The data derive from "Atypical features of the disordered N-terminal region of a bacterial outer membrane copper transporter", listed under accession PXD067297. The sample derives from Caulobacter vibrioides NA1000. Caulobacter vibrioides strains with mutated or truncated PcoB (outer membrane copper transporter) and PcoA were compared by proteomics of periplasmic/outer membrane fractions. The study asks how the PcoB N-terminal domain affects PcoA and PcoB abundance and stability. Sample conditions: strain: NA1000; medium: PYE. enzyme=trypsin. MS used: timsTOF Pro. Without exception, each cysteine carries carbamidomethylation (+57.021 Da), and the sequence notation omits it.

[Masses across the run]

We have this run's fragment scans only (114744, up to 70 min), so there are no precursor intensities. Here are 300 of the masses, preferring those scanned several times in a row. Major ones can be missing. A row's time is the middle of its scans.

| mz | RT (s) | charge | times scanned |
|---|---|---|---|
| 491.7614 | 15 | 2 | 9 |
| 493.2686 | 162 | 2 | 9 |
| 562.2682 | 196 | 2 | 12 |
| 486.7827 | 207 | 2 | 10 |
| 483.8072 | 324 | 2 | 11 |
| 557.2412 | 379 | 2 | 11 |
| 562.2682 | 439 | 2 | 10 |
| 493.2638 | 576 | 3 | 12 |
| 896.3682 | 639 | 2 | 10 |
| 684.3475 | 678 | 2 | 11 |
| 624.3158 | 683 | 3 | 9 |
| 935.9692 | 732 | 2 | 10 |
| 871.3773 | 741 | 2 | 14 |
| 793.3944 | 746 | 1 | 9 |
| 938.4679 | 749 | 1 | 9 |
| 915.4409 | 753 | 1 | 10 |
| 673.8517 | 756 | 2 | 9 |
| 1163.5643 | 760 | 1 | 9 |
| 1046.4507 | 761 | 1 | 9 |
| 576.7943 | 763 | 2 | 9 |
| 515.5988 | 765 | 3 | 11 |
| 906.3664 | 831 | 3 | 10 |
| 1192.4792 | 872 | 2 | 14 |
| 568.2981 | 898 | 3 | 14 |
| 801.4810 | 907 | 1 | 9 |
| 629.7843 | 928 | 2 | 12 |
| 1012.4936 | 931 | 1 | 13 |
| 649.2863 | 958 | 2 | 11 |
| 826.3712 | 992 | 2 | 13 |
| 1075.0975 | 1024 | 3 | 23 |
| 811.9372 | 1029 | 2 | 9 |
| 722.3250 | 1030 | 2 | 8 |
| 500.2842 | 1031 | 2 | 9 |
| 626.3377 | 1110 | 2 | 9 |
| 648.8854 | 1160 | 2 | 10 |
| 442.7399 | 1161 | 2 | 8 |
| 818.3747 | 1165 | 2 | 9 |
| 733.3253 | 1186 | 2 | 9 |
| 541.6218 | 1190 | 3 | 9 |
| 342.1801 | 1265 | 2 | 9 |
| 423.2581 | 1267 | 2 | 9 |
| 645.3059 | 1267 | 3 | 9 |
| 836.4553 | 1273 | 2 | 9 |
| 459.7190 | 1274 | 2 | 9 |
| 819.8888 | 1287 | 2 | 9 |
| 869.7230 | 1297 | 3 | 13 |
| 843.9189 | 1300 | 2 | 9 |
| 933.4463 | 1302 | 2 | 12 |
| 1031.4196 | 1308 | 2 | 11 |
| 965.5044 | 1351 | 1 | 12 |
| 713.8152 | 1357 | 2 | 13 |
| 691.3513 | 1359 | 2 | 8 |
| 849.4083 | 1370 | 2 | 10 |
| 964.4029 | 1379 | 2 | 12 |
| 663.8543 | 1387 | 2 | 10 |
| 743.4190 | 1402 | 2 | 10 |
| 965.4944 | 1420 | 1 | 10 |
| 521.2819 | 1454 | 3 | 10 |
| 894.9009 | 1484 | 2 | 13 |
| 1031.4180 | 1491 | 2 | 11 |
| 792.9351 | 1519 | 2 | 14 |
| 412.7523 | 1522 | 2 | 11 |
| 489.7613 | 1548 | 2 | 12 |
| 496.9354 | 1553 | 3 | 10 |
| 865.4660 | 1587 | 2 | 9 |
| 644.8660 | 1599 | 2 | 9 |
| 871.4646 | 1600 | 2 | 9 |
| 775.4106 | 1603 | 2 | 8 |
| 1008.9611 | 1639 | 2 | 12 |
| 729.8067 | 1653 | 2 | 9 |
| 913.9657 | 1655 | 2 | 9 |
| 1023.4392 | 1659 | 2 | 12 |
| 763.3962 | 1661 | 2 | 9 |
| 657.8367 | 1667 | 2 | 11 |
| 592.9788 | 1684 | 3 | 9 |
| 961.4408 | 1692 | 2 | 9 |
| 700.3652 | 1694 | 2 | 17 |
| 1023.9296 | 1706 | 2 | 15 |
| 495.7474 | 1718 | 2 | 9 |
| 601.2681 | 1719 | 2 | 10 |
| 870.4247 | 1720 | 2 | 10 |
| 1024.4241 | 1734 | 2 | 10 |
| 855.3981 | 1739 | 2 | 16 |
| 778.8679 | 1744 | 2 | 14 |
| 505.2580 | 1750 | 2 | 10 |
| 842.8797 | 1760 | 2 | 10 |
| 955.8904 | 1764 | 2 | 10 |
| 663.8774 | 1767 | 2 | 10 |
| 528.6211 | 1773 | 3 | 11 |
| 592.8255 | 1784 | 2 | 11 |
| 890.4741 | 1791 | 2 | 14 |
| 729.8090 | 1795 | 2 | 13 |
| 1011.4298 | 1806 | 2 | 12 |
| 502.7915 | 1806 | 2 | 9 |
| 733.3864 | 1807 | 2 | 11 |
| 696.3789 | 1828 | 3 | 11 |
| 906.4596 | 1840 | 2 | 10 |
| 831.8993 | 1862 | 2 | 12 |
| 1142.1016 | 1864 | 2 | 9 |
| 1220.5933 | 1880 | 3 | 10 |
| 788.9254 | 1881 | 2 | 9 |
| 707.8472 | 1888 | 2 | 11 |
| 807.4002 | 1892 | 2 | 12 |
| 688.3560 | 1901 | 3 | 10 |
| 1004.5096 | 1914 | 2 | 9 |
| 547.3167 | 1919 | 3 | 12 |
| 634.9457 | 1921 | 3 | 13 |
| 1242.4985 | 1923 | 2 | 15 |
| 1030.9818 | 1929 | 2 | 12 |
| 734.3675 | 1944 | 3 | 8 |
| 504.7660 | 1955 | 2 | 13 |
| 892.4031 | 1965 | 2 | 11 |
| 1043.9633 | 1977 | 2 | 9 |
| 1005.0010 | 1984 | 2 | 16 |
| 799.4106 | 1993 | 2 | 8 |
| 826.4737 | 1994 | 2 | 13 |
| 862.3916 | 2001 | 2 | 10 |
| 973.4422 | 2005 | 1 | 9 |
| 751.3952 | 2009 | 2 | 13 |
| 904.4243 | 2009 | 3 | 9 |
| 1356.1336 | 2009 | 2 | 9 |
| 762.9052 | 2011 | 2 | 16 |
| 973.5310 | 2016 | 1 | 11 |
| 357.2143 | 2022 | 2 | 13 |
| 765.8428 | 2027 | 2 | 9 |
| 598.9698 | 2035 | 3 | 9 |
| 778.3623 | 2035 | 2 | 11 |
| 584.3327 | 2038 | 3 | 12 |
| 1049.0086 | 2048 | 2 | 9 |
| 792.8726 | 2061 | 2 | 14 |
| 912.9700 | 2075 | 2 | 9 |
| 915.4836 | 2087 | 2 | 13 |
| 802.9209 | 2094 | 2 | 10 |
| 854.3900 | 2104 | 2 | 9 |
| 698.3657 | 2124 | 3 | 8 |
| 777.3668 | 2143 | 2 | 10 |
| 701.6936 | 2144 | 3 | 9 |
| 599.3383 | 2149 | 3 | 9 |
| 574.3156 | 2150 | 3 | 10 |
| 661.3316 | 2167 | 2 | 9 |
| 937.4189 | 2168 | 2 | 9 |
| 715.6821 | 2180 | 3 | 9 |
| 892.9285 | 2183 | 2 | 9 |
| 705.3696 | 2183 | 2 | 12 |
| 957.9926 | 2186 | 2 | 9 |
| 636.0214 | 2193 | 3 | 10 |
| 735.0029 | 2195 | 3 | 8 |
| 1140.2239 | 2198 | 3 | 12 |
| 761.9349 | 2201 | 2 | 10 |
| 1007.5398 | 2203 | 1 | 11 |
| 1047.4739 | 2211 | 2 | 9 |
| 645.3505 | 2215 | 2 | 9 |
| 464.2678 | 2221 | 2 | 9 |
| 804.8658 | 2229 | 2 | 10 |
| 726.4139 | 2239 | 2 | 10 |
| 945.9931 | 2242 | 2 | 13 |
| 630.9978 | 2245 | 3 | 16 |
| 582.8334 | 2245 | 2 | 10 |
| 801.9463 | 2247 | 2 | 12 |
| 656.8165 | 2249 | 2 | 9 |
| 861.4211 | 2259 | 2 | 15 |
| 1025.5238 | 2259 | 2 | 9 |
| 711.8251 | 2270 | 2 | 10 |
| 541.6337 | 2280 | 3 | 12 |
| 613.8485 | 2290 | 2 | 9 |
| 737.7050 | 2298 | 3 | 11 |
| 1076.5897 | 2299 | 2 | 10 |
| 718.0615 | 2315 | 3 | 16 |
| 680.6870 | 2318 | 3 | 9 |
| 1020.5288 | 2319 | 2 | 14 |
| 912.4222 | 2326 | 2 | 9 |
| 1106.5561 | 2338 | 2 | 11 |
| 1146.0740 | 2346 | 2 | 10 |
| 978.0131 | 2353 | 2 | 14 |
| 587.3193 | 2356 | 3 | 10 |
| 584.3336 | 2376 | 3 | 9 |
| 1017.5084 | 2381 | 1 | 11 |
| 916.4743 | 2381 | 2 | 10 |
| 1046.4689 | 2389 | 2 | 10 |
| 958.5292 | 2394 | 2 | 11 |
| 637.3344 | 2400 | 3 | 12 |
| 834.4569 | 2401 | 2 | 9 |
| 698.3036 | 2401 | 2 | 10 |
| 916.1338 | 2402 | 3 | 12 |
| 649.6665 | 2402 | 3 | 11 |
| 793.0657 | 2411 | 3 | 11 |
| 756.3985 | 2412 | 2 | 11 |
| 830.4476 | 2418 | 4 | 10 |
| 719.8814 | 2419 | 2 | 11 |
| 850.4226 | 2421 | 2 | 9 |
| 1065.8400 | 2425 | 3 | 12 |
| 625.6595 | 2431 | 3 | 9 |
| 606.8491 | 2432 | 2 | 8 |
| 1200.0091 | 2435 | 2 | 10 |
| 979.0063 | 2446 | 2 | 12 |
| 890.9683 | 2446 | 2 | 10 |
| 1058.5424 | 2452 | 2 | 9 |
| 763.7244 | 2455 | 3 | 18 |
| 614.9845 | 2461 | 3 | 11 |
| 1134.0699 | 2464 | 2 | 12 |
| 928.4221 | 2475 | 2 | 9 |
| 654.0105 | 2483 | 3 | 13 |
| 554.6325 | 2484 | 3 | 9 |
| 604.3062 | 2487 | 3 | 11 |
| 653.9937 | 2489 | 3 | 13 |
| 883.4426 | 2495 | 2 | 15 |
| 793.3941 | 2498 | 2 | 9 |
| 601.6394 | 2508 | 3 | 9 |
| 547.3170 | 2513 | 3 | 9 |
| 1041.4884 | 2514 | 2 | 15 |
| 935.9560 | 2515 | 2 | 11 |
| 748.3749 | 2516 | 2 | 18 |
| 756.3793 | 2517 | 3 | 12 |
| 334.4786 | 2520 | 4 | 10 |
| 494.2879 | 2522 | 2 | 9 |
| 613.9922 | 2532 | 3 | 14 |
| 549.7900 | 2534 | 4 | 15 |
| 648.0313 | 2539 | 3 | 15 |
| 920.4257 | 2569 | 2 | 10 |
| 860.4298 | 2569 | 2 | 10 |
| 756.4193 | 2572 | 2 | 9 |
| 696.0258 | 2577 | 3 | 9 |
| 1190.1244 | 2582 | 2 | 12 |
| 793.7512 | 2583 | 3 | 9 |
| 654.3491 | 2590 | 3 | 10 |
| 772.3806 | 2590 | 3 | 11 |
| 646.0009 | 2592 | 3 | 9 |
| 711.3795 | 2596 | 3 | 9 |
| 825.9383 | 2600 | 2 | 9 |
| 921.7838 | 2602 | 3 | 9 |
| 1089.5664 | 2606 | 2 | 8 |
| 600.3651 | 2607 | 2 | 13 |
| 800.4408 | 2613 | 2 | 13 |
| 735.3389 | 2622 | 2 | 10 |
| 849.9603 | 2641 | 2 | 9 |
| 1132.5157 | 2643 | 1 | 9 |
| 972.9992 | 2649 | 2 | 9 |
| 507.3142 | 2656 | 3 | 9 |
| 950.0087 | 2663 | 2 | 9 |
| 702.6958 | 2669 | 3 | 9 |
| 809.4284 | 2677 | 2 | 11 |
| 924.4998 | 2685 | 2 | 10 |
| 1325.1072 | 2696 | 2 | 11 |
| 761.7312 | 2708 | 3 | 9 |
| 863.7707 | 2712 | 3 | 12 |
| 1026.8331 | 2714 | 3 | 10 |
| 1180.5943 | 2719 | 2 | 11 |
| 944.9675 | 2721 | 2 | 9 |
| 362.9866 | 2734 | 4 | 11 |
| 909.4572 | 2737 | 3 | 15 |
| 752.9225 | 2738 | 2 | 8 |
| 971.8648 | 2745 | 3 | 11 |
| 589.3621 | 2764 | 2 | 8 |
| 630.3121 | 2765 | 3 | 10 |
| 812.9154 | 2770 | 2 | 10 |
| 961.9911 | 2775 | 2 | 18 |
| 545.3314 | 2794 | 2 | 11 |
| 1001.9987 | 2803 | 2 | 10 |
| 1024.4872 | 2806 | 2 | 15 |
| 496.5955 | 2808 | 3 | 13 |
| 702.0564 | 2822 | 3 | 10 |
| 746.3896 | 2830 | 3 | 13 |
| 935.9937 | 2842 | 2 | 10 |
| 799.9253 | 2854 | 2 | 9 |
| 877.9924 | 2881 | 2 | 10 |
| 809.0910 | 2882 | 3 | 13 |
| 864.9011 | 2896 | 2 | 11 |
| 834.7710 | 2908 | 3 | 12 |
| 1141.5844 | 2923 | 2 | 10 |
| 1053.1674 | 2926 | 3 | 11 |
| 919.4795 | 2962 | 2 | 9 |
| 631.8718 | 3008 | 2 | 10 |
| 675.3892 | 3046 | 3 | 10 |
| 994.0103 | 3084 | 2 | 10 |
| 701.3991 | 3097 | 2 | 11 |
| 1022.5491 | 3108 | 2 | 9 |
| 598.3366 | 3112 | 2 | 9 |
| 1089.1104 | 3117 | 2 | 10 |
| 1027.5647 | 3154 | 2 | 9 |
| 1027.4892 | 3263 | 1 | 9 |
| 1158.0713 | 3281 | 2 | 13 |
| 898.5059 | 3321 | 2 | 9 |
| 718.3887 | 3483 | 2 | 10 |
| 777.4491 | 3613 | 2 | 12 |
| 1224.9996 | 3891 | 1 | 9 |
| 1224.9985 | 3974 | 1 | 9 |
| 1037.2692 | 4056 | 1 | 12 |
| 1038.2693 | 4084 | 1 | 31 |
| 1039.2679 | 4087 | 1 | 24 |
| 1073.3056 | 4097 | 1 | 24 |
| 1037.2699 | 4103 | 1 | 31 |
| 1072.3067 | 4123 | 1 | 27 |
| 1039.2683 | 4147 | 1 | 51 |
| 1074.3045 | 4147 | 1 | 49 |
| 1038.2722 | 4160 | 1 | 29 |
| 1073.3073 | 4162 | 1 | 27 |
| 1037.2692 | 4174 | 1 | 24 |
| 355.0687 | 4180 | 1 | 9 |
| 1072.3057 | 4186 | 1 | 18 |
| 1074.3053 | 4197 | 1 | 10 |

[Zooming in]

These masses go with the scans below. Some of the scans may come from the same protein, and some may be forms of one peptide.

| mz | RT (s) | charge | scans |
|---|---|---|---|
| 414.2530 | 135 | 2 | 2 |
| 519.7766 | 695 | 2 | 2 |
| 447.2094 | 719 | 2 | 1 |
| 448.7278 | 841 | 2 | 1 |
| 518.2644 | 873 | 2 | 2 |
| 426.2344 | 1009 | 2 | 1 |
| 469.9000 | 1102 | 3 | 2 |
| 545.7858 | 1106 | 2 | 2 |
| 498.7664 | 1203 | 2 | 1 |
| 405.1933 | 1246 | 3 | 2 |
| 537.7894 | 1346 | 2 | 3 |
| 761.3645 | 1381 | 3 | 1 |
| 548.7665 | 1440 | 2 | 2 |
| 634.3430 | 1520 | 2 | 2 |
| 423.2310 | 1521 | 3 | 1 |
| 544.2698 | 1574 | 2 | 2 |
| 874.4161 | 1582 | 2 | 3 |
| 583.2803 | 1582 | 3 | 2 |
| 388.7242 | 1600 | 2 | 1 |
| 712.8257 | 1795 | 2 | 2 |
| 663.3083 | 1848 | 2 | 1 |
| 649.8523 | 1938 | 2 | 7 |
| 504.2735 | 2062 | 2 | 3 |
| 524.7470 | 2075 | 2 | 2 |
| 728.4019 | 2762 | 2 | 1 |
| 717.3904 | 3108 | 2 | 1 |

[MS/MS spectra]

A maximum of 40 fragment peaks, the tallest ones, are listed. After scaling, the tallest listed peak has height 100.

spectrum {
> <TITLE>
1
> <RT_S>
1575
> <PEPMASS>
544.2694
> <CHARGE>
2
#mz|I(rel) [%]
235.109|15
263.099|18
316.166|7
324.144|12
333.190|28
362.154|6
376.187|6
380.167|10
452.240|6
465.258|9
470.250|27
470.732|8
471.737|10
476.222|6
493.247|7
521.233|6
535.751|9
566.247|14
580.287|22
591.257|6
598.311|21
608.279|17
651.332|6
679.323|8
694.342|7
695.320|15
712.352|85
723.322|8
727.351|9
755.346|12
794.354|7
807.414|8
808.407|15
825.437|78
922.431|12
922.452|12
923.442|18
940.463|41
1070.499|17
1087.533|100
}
Identified fragments: 333.190 (y2 +WK); 470.250 (y3 +H); 598.311 (y4 +Q); 712.352 (y5 +N); 825.437 (y6 +I); 940.463 (y7 +D); 470.732 (y7²⁺); 263.099 (b2 +FD); 376.187 (b3 +I); 755.346 (b6 +NQH); 316.166 (y2-NH3); 452.240 (y3-H2O); 695.320 (y5-NH3); 808.407 (y6-NH3); 922.452 (y7-H2O); 923.442 (y7-NH3); 235.109 (a2); 727.351 (a6); 535.751 (precursor-NH3²⁺); 1087.533 (precursor); 324.144 (internal-HW); 380.167 (internal-NQH); 493.247 (internal-INQH); 566.247 (internal-NQHW)
Proposed peptide: FDINQHWK (near certain, 99%)
From: LPS-assembly protein LptD (lptD, A0A0H3CA88)

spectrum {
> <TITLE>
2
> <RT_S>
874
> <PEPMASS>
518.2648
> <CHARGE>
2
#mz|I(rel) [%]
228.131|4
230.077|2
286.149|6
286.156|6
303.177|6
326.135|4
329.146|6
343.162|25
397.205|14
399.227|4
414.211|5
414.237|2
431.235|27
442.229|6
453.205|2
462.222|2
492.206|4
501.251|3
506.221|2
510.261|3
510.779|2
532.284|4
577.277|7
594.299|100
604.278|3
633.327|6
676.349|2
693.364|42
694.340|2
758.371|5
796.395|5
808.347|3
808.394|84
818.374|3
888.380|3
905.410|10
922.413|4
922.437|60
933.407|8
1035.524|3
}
Identified fragments: 303.177 (y2 +QR); 431.235 (y3 +Q); 594.299 (y4 +Y); 693.364 (y5 +V); 808.394 (y6 +D); 922.437 (y7 +N); 228.131 (b2 +IN); 343.162 (b3 +D); 442.229 (b4 +V); 286.149 (y2-NH3); 414.211 (y3-NH3); 577.277 (y4-NH3); 905.410 (y7-NH3); 453.205 (y7-NH3²⁺); 326.135 (b3-NH3); 414.237 (a4); 1035.524 (precursor); 230.077 (internal-ND); 329.146 (internal-NDV); 492.206 (internal-NDVY); 506.221 (internal-DVYQ)
Proposed peptide: INDVYQQR (near certain, 99%)
From: LPS-assembly protein LptD (lptD, A0A0H3CA88)

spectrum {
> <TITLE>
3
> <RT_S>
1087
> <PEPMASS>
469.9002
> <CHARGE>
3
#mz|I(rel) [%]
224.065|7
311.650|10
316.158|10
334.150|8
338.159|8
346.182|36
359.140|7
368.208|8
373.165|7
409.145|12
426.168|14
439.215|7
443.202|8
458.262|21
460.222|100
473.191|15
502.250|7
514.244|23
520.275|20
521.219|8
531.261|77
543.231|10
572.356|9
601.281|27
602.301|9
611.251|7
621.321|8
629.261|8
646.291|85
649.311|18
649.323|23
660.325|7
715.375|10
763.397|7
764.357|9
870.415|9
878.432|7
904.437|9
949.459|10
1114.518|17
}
Identified fragments: 346.182 (y3 +GNR); 460.222 (y4 +N); 531.261 (y5 +A); 646.291 (y6 +D); 520.275 (b4); 649.323 (b5 +E); 439.215 (b7²⁺ +LD); 443.202 (y4-NH3); 514.244 (y5-NH3); 629.261 (y6-NH3); 870.415 (y8-H2O); 1114.518 (y10-NH3); 316.158 (b5-H2O²⁺); 621.321 (a5)
Proposed peptide: YLKDELDANGNR (near certain, 99%)
From: LPS-assembly protein LptD (lptD, A0A0H3CA88)

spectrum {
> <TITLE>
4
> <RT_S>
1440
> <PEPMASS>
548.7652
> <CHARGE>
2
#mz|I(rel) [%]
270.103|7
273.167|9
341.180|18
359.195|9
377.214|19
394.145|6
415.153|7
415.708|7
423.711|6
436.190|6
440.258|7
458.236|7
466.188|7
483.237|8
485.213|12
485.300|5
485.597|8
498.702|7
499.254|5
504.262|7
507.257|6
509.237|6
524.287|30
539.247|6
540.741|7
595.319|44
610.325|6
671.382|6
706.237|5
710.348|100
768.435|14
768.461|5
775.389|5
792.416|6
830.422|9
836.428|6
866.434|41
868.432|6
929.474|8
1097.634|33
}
Identified fragments: 377.214 (y3 +TTR); 524.287 (y4 +F); 595.319 (y5 +A); 710.348 (y6 +D); 866.434 (y8 +GV); 507.257 (y4-NH3)
Proposed peptide: ETGVDAFTTR (near certain, 99%)
From: LPS-assembly protein LptD (lptD, A0A0H3CA88)

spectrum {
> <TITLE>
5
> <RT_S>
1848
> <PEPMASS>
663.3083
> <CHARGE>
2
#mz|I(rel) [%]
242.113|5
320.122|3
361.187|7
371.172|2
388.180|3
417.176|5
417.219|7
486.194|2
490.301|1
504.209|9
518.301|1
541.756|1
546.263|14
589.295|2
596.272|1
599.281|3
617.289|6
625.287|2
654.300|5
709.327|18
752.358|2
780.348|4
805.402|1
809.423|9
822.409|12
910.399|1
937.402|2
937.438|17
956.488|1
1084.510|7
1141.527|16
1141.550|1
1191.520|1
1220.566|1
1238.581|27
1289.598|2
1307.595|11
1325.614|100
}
Identified fragments: 417.219 (y4); 546.263 (y5 +E); 709.327 (y6 +Y); 822.409 (y7 +L); 937.438 (y8 +D); 1084.510 (y9 +F); 1141.527 (y10 +G); 1238.581 (y11 +P); 242.113 (b3 +SPG); 504.209 (b5 +FD); 617.289 (b6 +L); 1220.566 (y11-H2O); 371.172 (b4-H2O); 486.194 (b5-H2O); 599.281 (b6-H2O); 589.295 (a6); 654.300 (precursor-H2O²⁺); 1325.614 (precursor); 320.122 (internal-GFD); 417.176 (internal-PGFD)
Proposed peptide: SPGFDLYEGGQR (near certain, 99%)
From: LPS-assembly protein LptD (lptD, A0A0H3CA88)

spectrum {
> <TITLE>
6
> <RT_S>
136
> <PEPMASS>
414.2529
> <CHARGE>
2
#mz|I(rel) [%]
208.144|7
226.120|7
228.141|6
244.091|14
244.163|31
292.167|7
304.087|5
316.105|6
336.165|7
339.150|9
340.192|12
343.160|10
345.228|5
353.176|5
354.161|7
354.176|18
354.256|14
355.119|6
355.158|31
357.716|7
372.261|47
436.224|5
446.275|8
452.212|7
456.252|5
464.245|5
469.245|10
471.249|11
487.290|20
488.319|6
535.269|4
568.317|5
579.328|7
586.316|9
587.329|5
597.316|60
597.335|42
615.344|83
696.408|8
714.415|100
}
Identified fragments: 244.163 (y2 +PK); 372.261 (y3 +K); 487.290 (y4 +D); 615.344 (y5 +Q); 714.415 (y6 +V); 357.716 (y6²⁺); 456.252 (b4); 597.335 (y5-H2O); 696.408 (y6-H2O); 244.091 (internal-QD); 343.160 (internal-VQD); 469.245 (internal-QDKP)
Proposed peptide: IVQDKPK (near certain, 99%)
From: LPS-assembly protein LptD (lptD, A0A0H3CA88)

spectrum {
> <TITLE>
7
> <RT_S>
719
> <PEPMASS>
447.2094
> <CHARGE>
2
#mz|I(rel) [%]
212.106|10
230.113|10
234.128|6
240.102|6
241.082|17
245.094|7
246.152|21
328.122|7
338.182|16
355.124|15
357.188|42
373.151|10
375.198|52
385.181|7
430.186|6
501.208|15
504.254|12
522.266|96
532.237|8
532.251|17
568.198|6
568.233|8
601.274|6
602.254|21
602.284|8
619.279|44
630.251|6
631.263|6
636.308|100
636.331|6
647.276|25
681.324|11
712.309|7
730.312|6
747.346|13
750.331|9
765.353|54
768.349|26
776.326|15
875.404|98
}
Identified fragments: 246.152 (y2 +AR); 375.198 (y3 +E); 522.266 (y4 +F); 636.308 (y5 +N); 765.353 (y6 +E); 357.188 (y3-H2O); 504.254 (y4-H2O); 619.279 (y5-NH3); 747.346 (y6-H2O); 240.102 (b2-H2O); 241.082 (b2-NH3); 355.124 (b3-NH3); 501.208 (b4-H2O); 630.251 (b5-H2O); 230.113 (a2)
Proposed peptide: QENFEAR (near certain, 99%)
From: LPS-assembly protein LptD (lptD, A0A0H3CA88)

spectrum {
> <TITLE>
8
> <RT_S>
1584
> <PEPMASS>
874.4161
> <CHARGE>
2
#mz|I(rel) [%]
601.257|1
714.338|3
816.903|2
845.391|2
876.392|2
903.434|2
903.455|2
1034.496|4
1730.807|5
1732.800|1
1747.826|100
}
Identified fragments: 903.455 (y9); 1034.496 (y10 +M); 816.903 (y15²⁺); 601.257 (b5); 714.338 (b6 +I); 845.391 (b7 +M); 1747.826 (precursor)
Proposed peptide: DDKNQIMTAEGAVEAR (very likely, 90%)
From: LPS-assembly protein LptD (lptD, A0A0H3CA88)

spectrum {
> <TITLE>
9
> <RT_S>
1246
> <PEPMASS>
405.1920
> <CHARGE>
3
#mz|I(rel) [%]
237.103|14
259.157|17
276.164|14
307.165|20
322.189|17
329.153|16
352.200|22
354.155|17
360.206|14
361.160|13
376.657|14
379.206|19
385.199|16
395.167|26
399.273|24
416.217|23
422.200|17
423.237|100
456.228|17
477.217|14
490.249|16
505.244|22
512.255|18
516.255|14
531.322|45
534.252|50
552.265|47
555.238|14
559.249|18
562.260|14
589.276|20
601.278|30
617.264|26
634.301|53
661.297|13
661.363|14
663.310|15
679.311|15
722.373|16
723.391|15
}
Identified fragments: -
Proposed peptide: no confident match

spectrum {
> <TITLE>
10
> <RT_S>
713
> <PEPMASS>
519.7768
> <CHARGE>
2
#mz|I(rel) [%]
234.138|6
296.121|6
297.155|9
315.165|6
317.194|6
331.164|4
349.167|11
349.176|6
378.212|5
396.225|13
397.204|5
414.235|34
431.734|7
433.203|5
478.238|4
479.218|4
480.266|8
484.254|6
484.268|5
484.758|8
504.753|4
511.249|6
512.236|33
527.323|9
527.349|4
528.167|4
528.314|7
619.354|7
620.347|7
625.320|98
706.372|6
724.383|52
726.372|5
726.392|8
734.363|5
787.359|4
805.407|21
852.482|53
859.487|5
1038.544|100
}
Identified fragments: 349.176 (y3 +DSK); 512.236 (y4 +Y); 625.320 (y5 +I); 724.383 (y6 +V); 852.482 (y7 +K); 484.254 (y8²⁺ +D); 315.165 (b3 +ADK); 414.235 (b4 +V); 527.323 (b5 +I); 805.407 (b7 +YD); 331.164 (y3-H2O); 706.372 (y6-H2O); 297.155 (b3-H2O); 396.225 (b4-H2O); 397.204 (b4-NH3); 1038.544 (precursor)
Proposed peptide: ADKVIYDSK (near certain, 99%)
From: LPS-assembly protein LptD (lptD, A0A0H3CA88)

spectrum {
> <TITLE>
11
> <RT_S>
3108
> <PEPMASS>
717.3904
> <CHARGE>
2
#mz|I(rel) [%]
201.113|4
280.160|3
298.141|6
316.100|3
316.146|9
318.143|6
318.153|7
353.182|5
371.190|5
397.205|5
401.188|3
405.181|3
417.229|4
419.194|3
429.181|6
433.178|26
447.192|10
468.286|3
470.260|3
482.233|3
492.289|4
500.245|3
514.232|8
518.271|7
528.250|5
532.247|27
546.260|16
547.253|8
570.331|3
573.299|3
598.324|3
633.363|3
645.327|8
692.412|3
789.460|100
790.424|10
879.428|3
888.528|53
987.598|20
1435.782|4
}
Identified fragments: 492.289 (y4); 692.412 (y6 +TV); 789.460 (y7 +P); 888.528 (y8 +V); 987.598 (y9 +V); 316.146 (b3 +IDS); 447.192 (b4 +M); 546.260 (b5 +V); 645.327 (b6 +V); 298.141 (b3-H2O); 429.181 (b4-H2O); 528.250 (b5-H2O); 419.194 (a4); 433.178 (internal-DSMV)
Proposed peptide: IDSMVVPTVLFGR (near certain, 99%)
From: pyridoxal kinase (CCNA_00256, A0A0H3C5I0)

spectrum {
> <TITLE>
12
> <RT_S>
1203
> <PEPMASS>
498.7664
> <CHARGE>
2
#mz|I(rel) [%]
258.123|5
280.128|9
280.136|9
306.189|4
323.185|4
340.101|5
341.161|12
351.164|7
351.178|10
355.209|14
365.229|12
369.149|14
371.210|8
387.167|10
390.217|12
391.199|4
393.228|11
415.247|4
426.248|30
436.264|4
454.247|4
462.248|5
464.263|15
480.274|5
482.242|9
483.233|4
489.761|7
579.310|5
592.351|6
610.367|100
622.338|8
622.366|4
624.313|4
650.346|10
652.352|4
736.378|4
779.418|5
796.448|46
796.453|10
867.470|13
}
Identified fragments: 355.209 (y3 +HAK); 426.248 (y4 +A); 610.367 (y6 +LA); 796.448 (y7 +W); 387.167 (b3 +EAW); 779.418 (y7-NH3); 390.217 (y7-NH3²⁺); 482.242 (b4-H2O); 624.313 (b6-H2O); 489.761 (precursor-H2O²⁺); 258.123 (internal-AW); 351.178 (internal-AAHA); 371.210 (internal-AWL)
Proposed peptide: EAWLAAHAK (near certain, 99%)
From: pyridoxal kinase (CCNA_00256, A0A0H3C5I0)

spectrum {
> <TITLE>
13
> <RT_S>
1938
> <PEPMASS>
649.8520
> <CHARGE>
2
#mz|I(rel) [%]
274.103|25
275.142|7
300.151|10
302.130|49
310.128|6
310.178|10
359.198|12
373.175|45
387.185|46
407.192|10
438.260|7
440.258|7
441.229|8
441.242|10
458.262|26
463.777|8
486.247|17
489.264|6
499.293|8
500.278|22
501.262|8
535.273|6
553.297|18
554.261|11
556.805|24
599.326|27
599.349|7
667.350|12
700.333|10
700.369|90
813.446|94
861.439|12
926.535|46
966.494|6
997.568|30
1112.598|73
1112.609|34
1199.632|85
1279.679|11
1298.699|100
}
Identified fragments: 310.178 (y2 +YK); 553.297 (y4 +DK); 700.369 (y5 +F); 813.446 (y6 +L); 926.535 (y7 +L); 463.777 (y7²⁺); 997.568 (y8 +A); 499.293 (y8²⁺); 1112.598 (y9 +D); 556.805 (y9²⁺); 1199.632 (y10 +S); 302.130 (b3 +VSD); 373.175 (b4 +A); 486.247 (b5 +L); 599.349 (b6 +L); 861.439 (b8 +FD); 458.262 (a5); 1298.699 (precursor); 274.103 (internal-SDA); 407.192 (internal-DKY); 554.261 (internal-FDKY)
Proposed peptide: VSDALLFDKYK (near certain, 99%)
From: LPS-assembly protein LptD (lptD, A0A0H3CA88)

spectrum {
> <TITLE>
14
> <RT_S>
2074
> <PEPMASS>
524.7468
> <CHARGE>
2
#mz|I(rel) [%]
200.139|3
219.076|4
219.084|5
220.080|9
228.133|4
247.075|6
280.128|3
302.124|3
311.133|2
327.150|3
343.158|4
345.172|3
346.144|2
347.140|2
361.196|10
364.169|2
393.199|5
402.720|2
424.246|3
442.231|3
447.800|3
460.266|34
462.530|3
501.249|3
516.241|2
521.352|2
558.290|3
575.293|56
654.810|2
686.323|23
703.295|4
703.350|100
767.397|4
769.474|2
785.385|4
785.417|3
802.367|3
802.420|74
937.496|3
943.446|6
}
Identified fragments: 361.196 (y2 +WR); 460.266 (y3 +V); 575.293 (y4 +D); 703.350 (y5 +Q); 802.420 (y6 +V); 247.075 (b2 +DM); 346.144 (b3 +V); 686.323 (y5-NH3); 785.385 (y6-NH3); 393.199 (y6-NH3²⁺); 200.139 (internal-VQ-CO); 228.133 (internal-VQ); 343.158 (internal-VQD); 442.231 (internal-VQDV)
Proposed peptide: DMVQDVWR (near certain, 99%)
From: LPS-assembly protein LptD (lptD, A0A0H3CA88)

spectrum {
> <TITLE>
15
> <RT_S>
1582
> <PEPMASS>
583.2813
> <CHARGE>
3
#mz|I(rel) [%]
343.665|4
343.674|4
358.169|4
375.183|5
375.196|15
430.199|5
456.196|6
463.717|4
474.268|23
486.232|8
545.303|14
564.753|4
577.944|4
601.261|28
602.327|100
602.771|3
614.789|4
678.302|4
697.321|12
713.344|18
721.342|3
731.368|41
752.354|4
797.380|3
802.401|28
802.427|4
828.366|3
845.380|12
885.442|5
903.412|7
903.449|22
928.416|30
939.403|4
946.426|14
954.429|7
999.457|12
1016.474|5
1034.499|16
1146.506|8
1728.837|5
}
The same neutral mass as scan 8, in a different charge state and at about the same time. The peaks in common include scan 8's b5, b7, y9 and y10.
Identified fragments: 375.196 (y3 +EAR); 474.268 (y4 +V); 545.303 (y5 +A); 602.327 (y6 +G); 731.368 (y7 +E); 802.401 (y8 +A); 903.449 (y9 +T); 1034.499 (y10 +M); 601.261 (b5); 845.380 (b7 +IM); 946.426 (b8 +T); 1146.506 (b10 +AE); 358.169 (y3-NH3); 713.344 (y7-H2O); 885.442 (y9-H2O); 1016.474 (y10-H2O); 697.321 (b6-NH3); 828.366 (b7-NH3); 928.416 (b8-H2O); 999.457 (b9-H2O); 564.753 (b10-H2O²⁺); 486.232 (internal-DKNQ)
Proposed peptide: DDKNQIMTAEGAVEAR (near certain, 99%)
From: LPS-assembly protein LptD (lptD, A0A0H3CA88)

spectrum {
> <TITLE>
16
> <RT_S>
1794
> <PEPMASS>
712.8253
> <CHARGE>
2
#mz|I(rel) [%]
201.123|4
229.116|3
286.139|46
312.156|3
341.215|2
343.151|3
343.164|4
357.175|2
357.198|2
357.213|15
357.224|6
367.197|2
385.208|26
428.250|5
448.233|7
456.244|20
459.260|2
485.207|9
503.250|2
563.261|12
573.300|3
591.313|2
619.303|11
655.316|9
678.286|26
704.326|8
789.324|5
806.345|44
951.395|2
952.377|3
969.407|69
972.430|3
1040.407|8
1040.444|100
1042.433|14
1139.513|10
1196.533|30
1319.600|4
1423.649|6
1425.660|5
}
Identified fragments: 448.233 (y3 +CIR); 563.261 (y4 +D); 678.286 (y5 +D); 806.345 (y6 +Q); 969.407 (y7 +Y); 485.207 (y7²⁺); 1040.444 (y8 +A); 1139.513 (y9 +V); 1196.533 (y10 +G); 655.316 (y11²⁺ +L); 229.116 (b2 +DL); 286.139 (b3 +G); 385.208 (b4 +V); 456.244 (b5 +A); 619.303 (b6 +Y); 789.324 (y6-NH3); 951.395 (y7-H2O); 952.377 (y7-NH3); 367.197 (b4-H2O); 201.123 (a2); 357.213 (a4); 428.250 (a5); 591.313 (a6); 341.215 (internal-LGVA)
Proposed peptide: DLGVAYQDDCIR (near certain, 99%)
From: LPS-assembly protein LptD (lptD, A0A0H3CA88)

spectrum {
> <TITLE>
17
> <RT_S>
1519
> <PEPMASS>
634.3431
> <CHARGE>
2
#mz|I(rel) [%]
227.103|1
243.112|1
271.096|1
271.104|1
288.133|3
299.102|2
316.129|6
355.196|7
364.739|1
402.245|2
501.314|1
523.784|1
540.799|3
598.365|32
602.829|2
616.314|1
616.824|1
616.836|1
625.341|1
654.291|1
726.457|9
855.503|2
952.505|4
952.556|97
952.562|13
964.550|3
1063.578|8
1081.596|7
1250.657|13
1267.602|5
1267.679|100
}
Identified fragments: 402.245 (y4); 501.314 (y5 +V); 598.365 (y6 +P); 726.457 (y7 +K); 855.503 (y8 +E); 952.556 (y9 +P); 1081.596 (y10 +E); 316.129 (b2 +WE); 1063.578 (y10-H2O); 288.133 (a2); 625.341 (precursor-H2O²⁺); 1267.679 (precursor); 227.103 (internal-EP); 355.196 (internal-PEK)
Proposed peptide: WEPEKPVLGGR (near certain, 99%)
From: LPS-assembly protein LptD (lptD, A0A0H3CA88)

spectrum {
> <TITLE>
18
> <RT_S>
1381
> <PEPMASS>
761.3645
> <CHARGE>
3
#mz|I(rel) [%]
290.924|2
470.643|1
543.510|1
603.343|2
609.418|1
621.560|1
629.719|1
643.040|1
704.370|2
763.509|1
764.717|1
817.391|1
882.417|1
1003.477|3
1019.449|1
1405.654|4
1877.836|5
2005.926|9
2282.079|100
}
Identified fragments: 1405.654 (y12); 817.391 (y14²⁺ +LD); 1877.836 (y16 +DE); 2005.926 (y17 +K); 1003.477 (y17²⁺); 2282.079 (precursor)
Proposed peptide: YLKDELDANGNRQENFEAR (toss-up, 60%)
From: LPS-assembly protein LptD (lptD, A0A0H3CA88), if the peptide is right

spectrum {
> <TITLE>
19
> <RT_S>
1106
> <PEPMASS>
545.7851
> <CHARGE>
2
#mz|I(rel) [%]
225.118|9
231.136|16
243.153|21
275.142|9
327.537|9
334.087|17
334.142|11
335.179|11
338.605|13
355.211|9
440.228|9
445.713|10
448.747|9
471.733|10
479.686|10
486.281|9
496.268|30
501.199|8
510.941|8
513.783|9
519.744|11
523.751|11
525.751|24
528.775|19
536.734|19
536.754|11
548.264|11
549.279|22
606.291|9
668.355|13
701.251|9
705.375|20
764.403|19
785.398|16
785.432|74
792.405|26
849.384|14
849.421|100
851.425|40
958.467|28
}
Identified fragments: 549.279 (y4); 705.375 (y6 +GV); 792.405 (y7 +S); 849.421 (y8 +G); 785.398 (b8-NH3)
Proposed peptide: LQGSGVM(ox)LNR (very likely, 90%)
From: LPS-assembly protein LptD (lptD, A0A0H3CA88)

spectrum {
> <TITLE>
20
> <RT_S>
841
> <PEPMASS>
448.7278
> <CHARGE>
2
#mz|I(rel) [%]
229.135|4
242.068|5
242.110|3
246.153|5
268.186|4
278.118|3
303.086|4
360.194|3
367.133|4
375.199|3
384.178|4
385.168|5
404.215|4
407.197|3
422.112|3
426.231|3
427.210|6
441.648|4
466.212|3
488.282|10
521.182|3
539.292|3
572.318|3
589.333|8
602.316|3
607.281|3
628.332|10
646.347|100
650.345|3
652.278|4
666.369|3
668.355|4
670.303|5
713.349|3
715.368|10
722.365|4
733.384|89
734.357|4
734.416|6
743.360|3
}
Identified fragments: 246.153 (y2 +AR); 375.199 (y3 +E); 488.282 (y4 +L); 589.333 (y5 +T); 646.347 (y6 +G); 733.384 (y7 +S); 628.332 (y6-H2O); 715.368 (y7-H2O)
Proposed peptide: YSGTLEAR (near certain, 99%)
From: LPS-assembly protein LptD (lptD, A0A0H3CA88)

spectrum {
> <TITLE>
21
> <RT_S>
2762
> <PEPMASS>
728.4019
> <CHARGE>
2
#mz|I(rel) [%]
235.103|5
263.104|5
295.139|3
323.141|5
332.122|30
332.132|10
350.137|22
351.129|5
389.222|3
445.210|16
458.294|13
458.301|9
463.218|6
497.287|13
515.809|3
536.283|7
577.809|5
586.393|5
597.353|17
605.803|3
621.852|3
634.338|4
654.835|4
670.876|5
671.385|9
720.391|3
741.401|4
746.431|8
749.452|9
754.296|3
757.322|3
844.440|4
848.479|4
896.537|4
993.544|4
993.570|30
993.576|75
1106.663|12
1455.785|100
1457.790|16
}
Identified fragments: 458.294 (y4); 586.393 (y5 +K); 749.452 (y6 +Y); 896.537 (y7 +F); 993.576 (y8 +P); 497.287 (y8²⁺); 1106.663 (y9 +L); 597.353 (y10²⁺ +S); 670.876 (y11²⁺ +F); 263.104 (b2 +DF); 350.137 (b3 +S); 463.218 (b4 +L); 332.122 (b3-H2O); 445.210 (b4-H2O); 1455.785 (precursor); 389.222 (internal-YKP)
Proposed peptide: DFSLPFYKPLTK (near certain, 99%)
From: LPS-assembly protein LptD (lptD, A0A0H3CA88)

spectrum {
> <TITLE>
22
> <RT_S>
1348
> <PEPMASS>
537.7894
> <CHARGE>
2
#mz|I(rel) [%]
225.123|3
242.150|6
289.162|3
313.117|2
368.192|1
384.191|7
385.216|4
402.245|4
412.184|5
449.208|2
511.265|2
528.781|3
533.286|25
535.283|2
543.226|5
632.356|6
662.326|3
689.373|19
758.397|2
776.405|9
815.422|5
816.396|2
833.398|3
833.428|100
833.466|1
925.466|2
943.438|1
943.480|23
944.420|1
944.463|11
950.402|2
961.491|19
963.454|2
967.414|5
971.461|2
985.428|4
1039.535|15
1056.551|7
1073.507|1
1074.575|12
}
Relative to scan 19, the neutral mass is about 15.99 Da lighter. Shifted by that mass: scan 19's y4 to 533.286, y6 to 689.373, y7 to 776.405, y8 to 833.428.
Identified fragments: 289.162 (y2 +NR); 402.245 (y3 +L); 533.286 (y4 +M); 632.356 (y5 +V); 689.373 (y6 +G); 776.405 (y7 +S); 833.428 (y8 +G); 961.491 (y9 +Q); 242.150 (b2 +LQ); 385.216 (y3-NH3); 758.397 (y7-H2O); 815.422 (y8-H2O); 816.396 (y8-NH3); 943.480 (y9-H2O); 944.463 (y9-NH3); 225.123 (b2-NH3); 368.192 (b4-H2O); 528.781 (precursor-H2O²⁺); 1074.575 (precursor)
Proposed peptide: LQGSGVMLNR (near certain, 99%)
From: LPS-assembly protein LptD (lptD, A0A0H3CA88)

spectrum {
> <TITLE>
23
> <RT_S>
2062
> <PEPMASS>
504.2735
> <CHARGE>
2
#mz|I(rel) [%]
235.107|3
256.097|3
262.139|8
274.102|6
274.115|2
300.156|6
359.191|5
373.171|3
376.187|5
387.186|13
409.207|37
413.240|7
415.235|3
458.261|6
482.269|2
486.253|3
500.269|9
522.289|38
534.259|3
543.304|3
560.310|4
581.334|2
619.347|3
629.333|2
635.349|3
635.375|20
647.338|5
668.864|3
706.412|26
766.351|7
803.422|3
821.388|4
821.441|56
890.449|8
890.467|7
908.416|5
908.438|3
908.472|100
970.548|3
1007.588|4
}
Relative to scan 13, this peptide measures about 291.16 Da lighter. The peaks in common include that scan's b4 and b5. Moved by the same mass: that scan's y4 to 262.139 (y2 here), y5 to 409.207 (y3 here), y6 to 522.289 (y4 here), y7 to 635.375 (y5 here), y8 to 706.412 (y6 here).
Identified fragments: 262.139 (y2 +DK); 409.207 (y3 +F); 522.289 (y4 +L); 635.375 (y5 +L); 706.412 (y6 +A); 821.441 (y7 +D); 908.472 (y8 +S); 373.171 (b4); 486.253 (b5 +L); 803.422 (y7-H2O); 890.467 (y8-H2O); 581.334 (b6-H2O); 458.261 (a5); 274.102 (internal-SDA); 300.156 (internal-DAL); 376.187 (internal-LFD); 387.186 (internal-SDAL); 413.240 (internal-DALL)
Proposed peptide: VSDALLFDK (near certain, 99%)
From: LPS-assembly protein LptD (lptD, A0A0H3CA88)

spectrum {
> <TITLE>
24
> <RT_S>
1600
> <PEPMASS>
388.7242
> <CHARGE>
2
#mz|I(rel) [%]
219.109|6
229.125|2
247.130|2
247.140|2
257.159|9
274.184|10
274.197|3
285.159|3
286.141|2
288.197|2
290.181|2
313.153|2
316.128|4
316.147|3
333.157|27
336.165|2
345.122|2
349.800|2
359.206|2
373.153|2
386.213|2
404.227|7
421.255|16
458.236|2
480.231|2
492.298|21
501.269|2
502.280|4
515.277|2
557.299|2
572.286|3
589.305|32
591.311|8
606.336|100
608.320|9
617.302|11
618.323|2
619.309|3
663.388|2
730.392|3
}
Identified fragments: 274.184 (y2 +VR); 421.255 (y3 +F); 492.298 (y4 +A); 606.336 (y5 +N); 285.159 (b3 +GIN); 404.227 (y3-NH3); 589.305 (y5-NH3); 257.159 (a3); 333.157 (internal-NAF)
Proposed peptide: GINAFVR (near certain, 98%)
From: LPS-assembly protein LptD (lptD, A0A0H3CA88)

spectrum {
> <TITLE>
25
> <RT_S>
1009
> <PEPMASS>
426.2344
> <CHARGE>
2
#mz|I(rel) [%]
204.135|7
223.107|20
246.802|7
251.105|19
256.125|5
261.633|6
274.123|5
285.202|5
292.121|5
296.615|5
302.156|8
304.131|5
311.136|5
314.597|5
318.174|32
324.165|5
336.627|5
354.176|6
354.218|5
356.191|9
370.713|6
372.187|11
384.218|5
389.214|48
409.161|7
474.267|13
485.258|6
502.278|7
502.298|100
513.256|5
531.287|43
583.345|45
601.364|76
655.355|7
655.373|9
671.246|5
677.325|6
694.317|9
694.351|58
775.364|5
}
Identified fragments: 204.135 (y2 +GK); 318.174 (y3 +N); 389.214 (y4 +A); 502.298 (y5 +L); 601.364 (y6 +V); 251.105 (b2 +SY); 372.187 (y4-NH3); 223.107 (a2); 356.191 (internal-LANG)
Proposed peptide: SYVLANGK (near certain, 99%)
From: LPS-assembly protein LptD (lptD, A0A0H3CA88)

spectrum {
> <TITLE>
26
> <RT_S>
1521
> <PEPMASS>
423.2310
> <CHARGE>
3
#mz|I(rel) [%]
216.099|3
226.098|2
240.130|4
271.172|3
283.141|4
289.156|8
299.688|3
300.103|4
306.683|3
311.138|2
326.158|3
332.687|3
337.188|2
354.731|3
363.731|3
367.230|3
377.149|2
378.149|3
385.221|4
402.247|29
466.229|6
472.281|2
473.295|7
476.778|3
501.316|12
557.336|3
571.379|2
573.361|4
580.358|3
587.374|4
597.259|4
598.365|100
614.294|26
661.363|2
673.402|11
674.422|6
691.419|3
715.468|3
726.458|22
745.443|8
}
Same neutral mass as scan 17, at another charge and at about the same time. The peaks in common include that scan's y4, y5, y6 and y7.
Identified fragments: 289.156 (y3 +GGR); 402.247 (y4 +L); 501.316 (y5 +V); 598.365 (y6 +P); 299.688 (y6²⁺); 726.458 (y7 +K); 363.731 (y7²⁺); 476.778 (y9²⁺ +PE); 385.221 (y4-NH3); 367.230 (internal-PVLG)
Proposed peptide: WEPEKPVLGGR (near certain, 99%)
From: LPS-assembly protein LptD (lptD, A0A0H3CA88)

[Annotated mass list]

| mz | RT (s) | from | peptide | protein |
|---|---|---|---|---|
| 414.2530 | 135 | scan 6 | IVQDKPK | lptD |
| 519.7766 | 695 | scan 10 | ADKVIYDSK | lptD |
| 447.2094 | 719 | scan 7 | QENFEAR | lptD |
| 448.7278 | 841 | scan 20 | YSGTLEAR | lptD |
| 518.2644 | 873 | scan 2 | INDVYQQR | lptD |
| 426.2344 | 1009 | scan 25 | SYVLANGK | lptD |
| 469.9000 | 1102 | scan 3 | YLKDELDANGNR | lptD |
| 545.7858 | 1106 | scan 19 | LQGSGVM(ox)LNR | lptD |
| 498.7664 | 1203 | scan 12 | EAWLAAHAK | pyridoxal kinase (A0A0H3C5I0) |
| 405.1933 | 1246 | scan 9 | unassigned | - |
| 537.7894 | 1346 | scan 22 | LQGSGVMLNR | lptD |
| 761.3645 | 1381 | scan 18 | YLKDELDANGNRQENFEAR (uncertain) | lptD, if the peptide is right |
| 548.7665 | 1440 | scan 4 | ETGVDAFTTR | lptD |
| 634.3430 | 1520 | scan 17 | WEPEKPVLGGR | lptD |
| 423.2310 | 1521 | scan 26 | WEPEKPVLGGR | lptD |
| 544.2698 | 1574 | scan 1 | FDINQHWK | lptD |
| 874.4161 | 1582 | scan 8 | DDKNQIMTAEGAVEAR | lptD |
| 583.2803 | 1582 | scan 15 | DDKNQIMTAEGAVEAR | lptD |
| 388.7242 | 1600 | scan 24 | GINAFVR | lptD |
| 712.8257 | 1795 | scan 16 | DLGVAYQDDCIR | lptD |
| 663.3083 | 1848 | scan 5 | SPGFDLYEGGQR | lptD |
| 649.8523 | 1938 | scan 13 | VSDALLFDKYK | lptD |
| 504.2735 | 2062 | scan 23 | VSDALLFDK | lptD |
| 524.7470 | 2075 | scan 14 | DMVQDVWR | lptD |
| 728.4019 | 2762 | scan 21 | DFSLPFYKPLTK | lptD |
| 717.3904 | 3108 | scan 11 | IDSMVVPTVLFGR | pyridoxal kinase (A0A0H3C5I0) |

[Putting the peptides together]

- Scans 1, 2, 3, 4, 5, 6, 7, 8, 10, 13, 14, 15, 16, 17, 19, 20, 21, 22, 23, 24, 25 and 26: 19 peptides of LPS-assembly protein LptD (lptD, A0A0H3CA88). These scans cover residues 79-94, 102-110, 200-206, 294-301, 324-339, 347-365, 431-441, 444-453, 539-550, 605-616, 673-679, 693-702, 709-727, 745-752 and 755-766 of its 809 residues. Scan 18 may belong here too.
- Scans 11 and 12: 2 peptides of pyridoxal kinase (CCNA_00256, A0A0H3C5I0). These scans cover residues 30-42 and 201-209 of its 283 residues.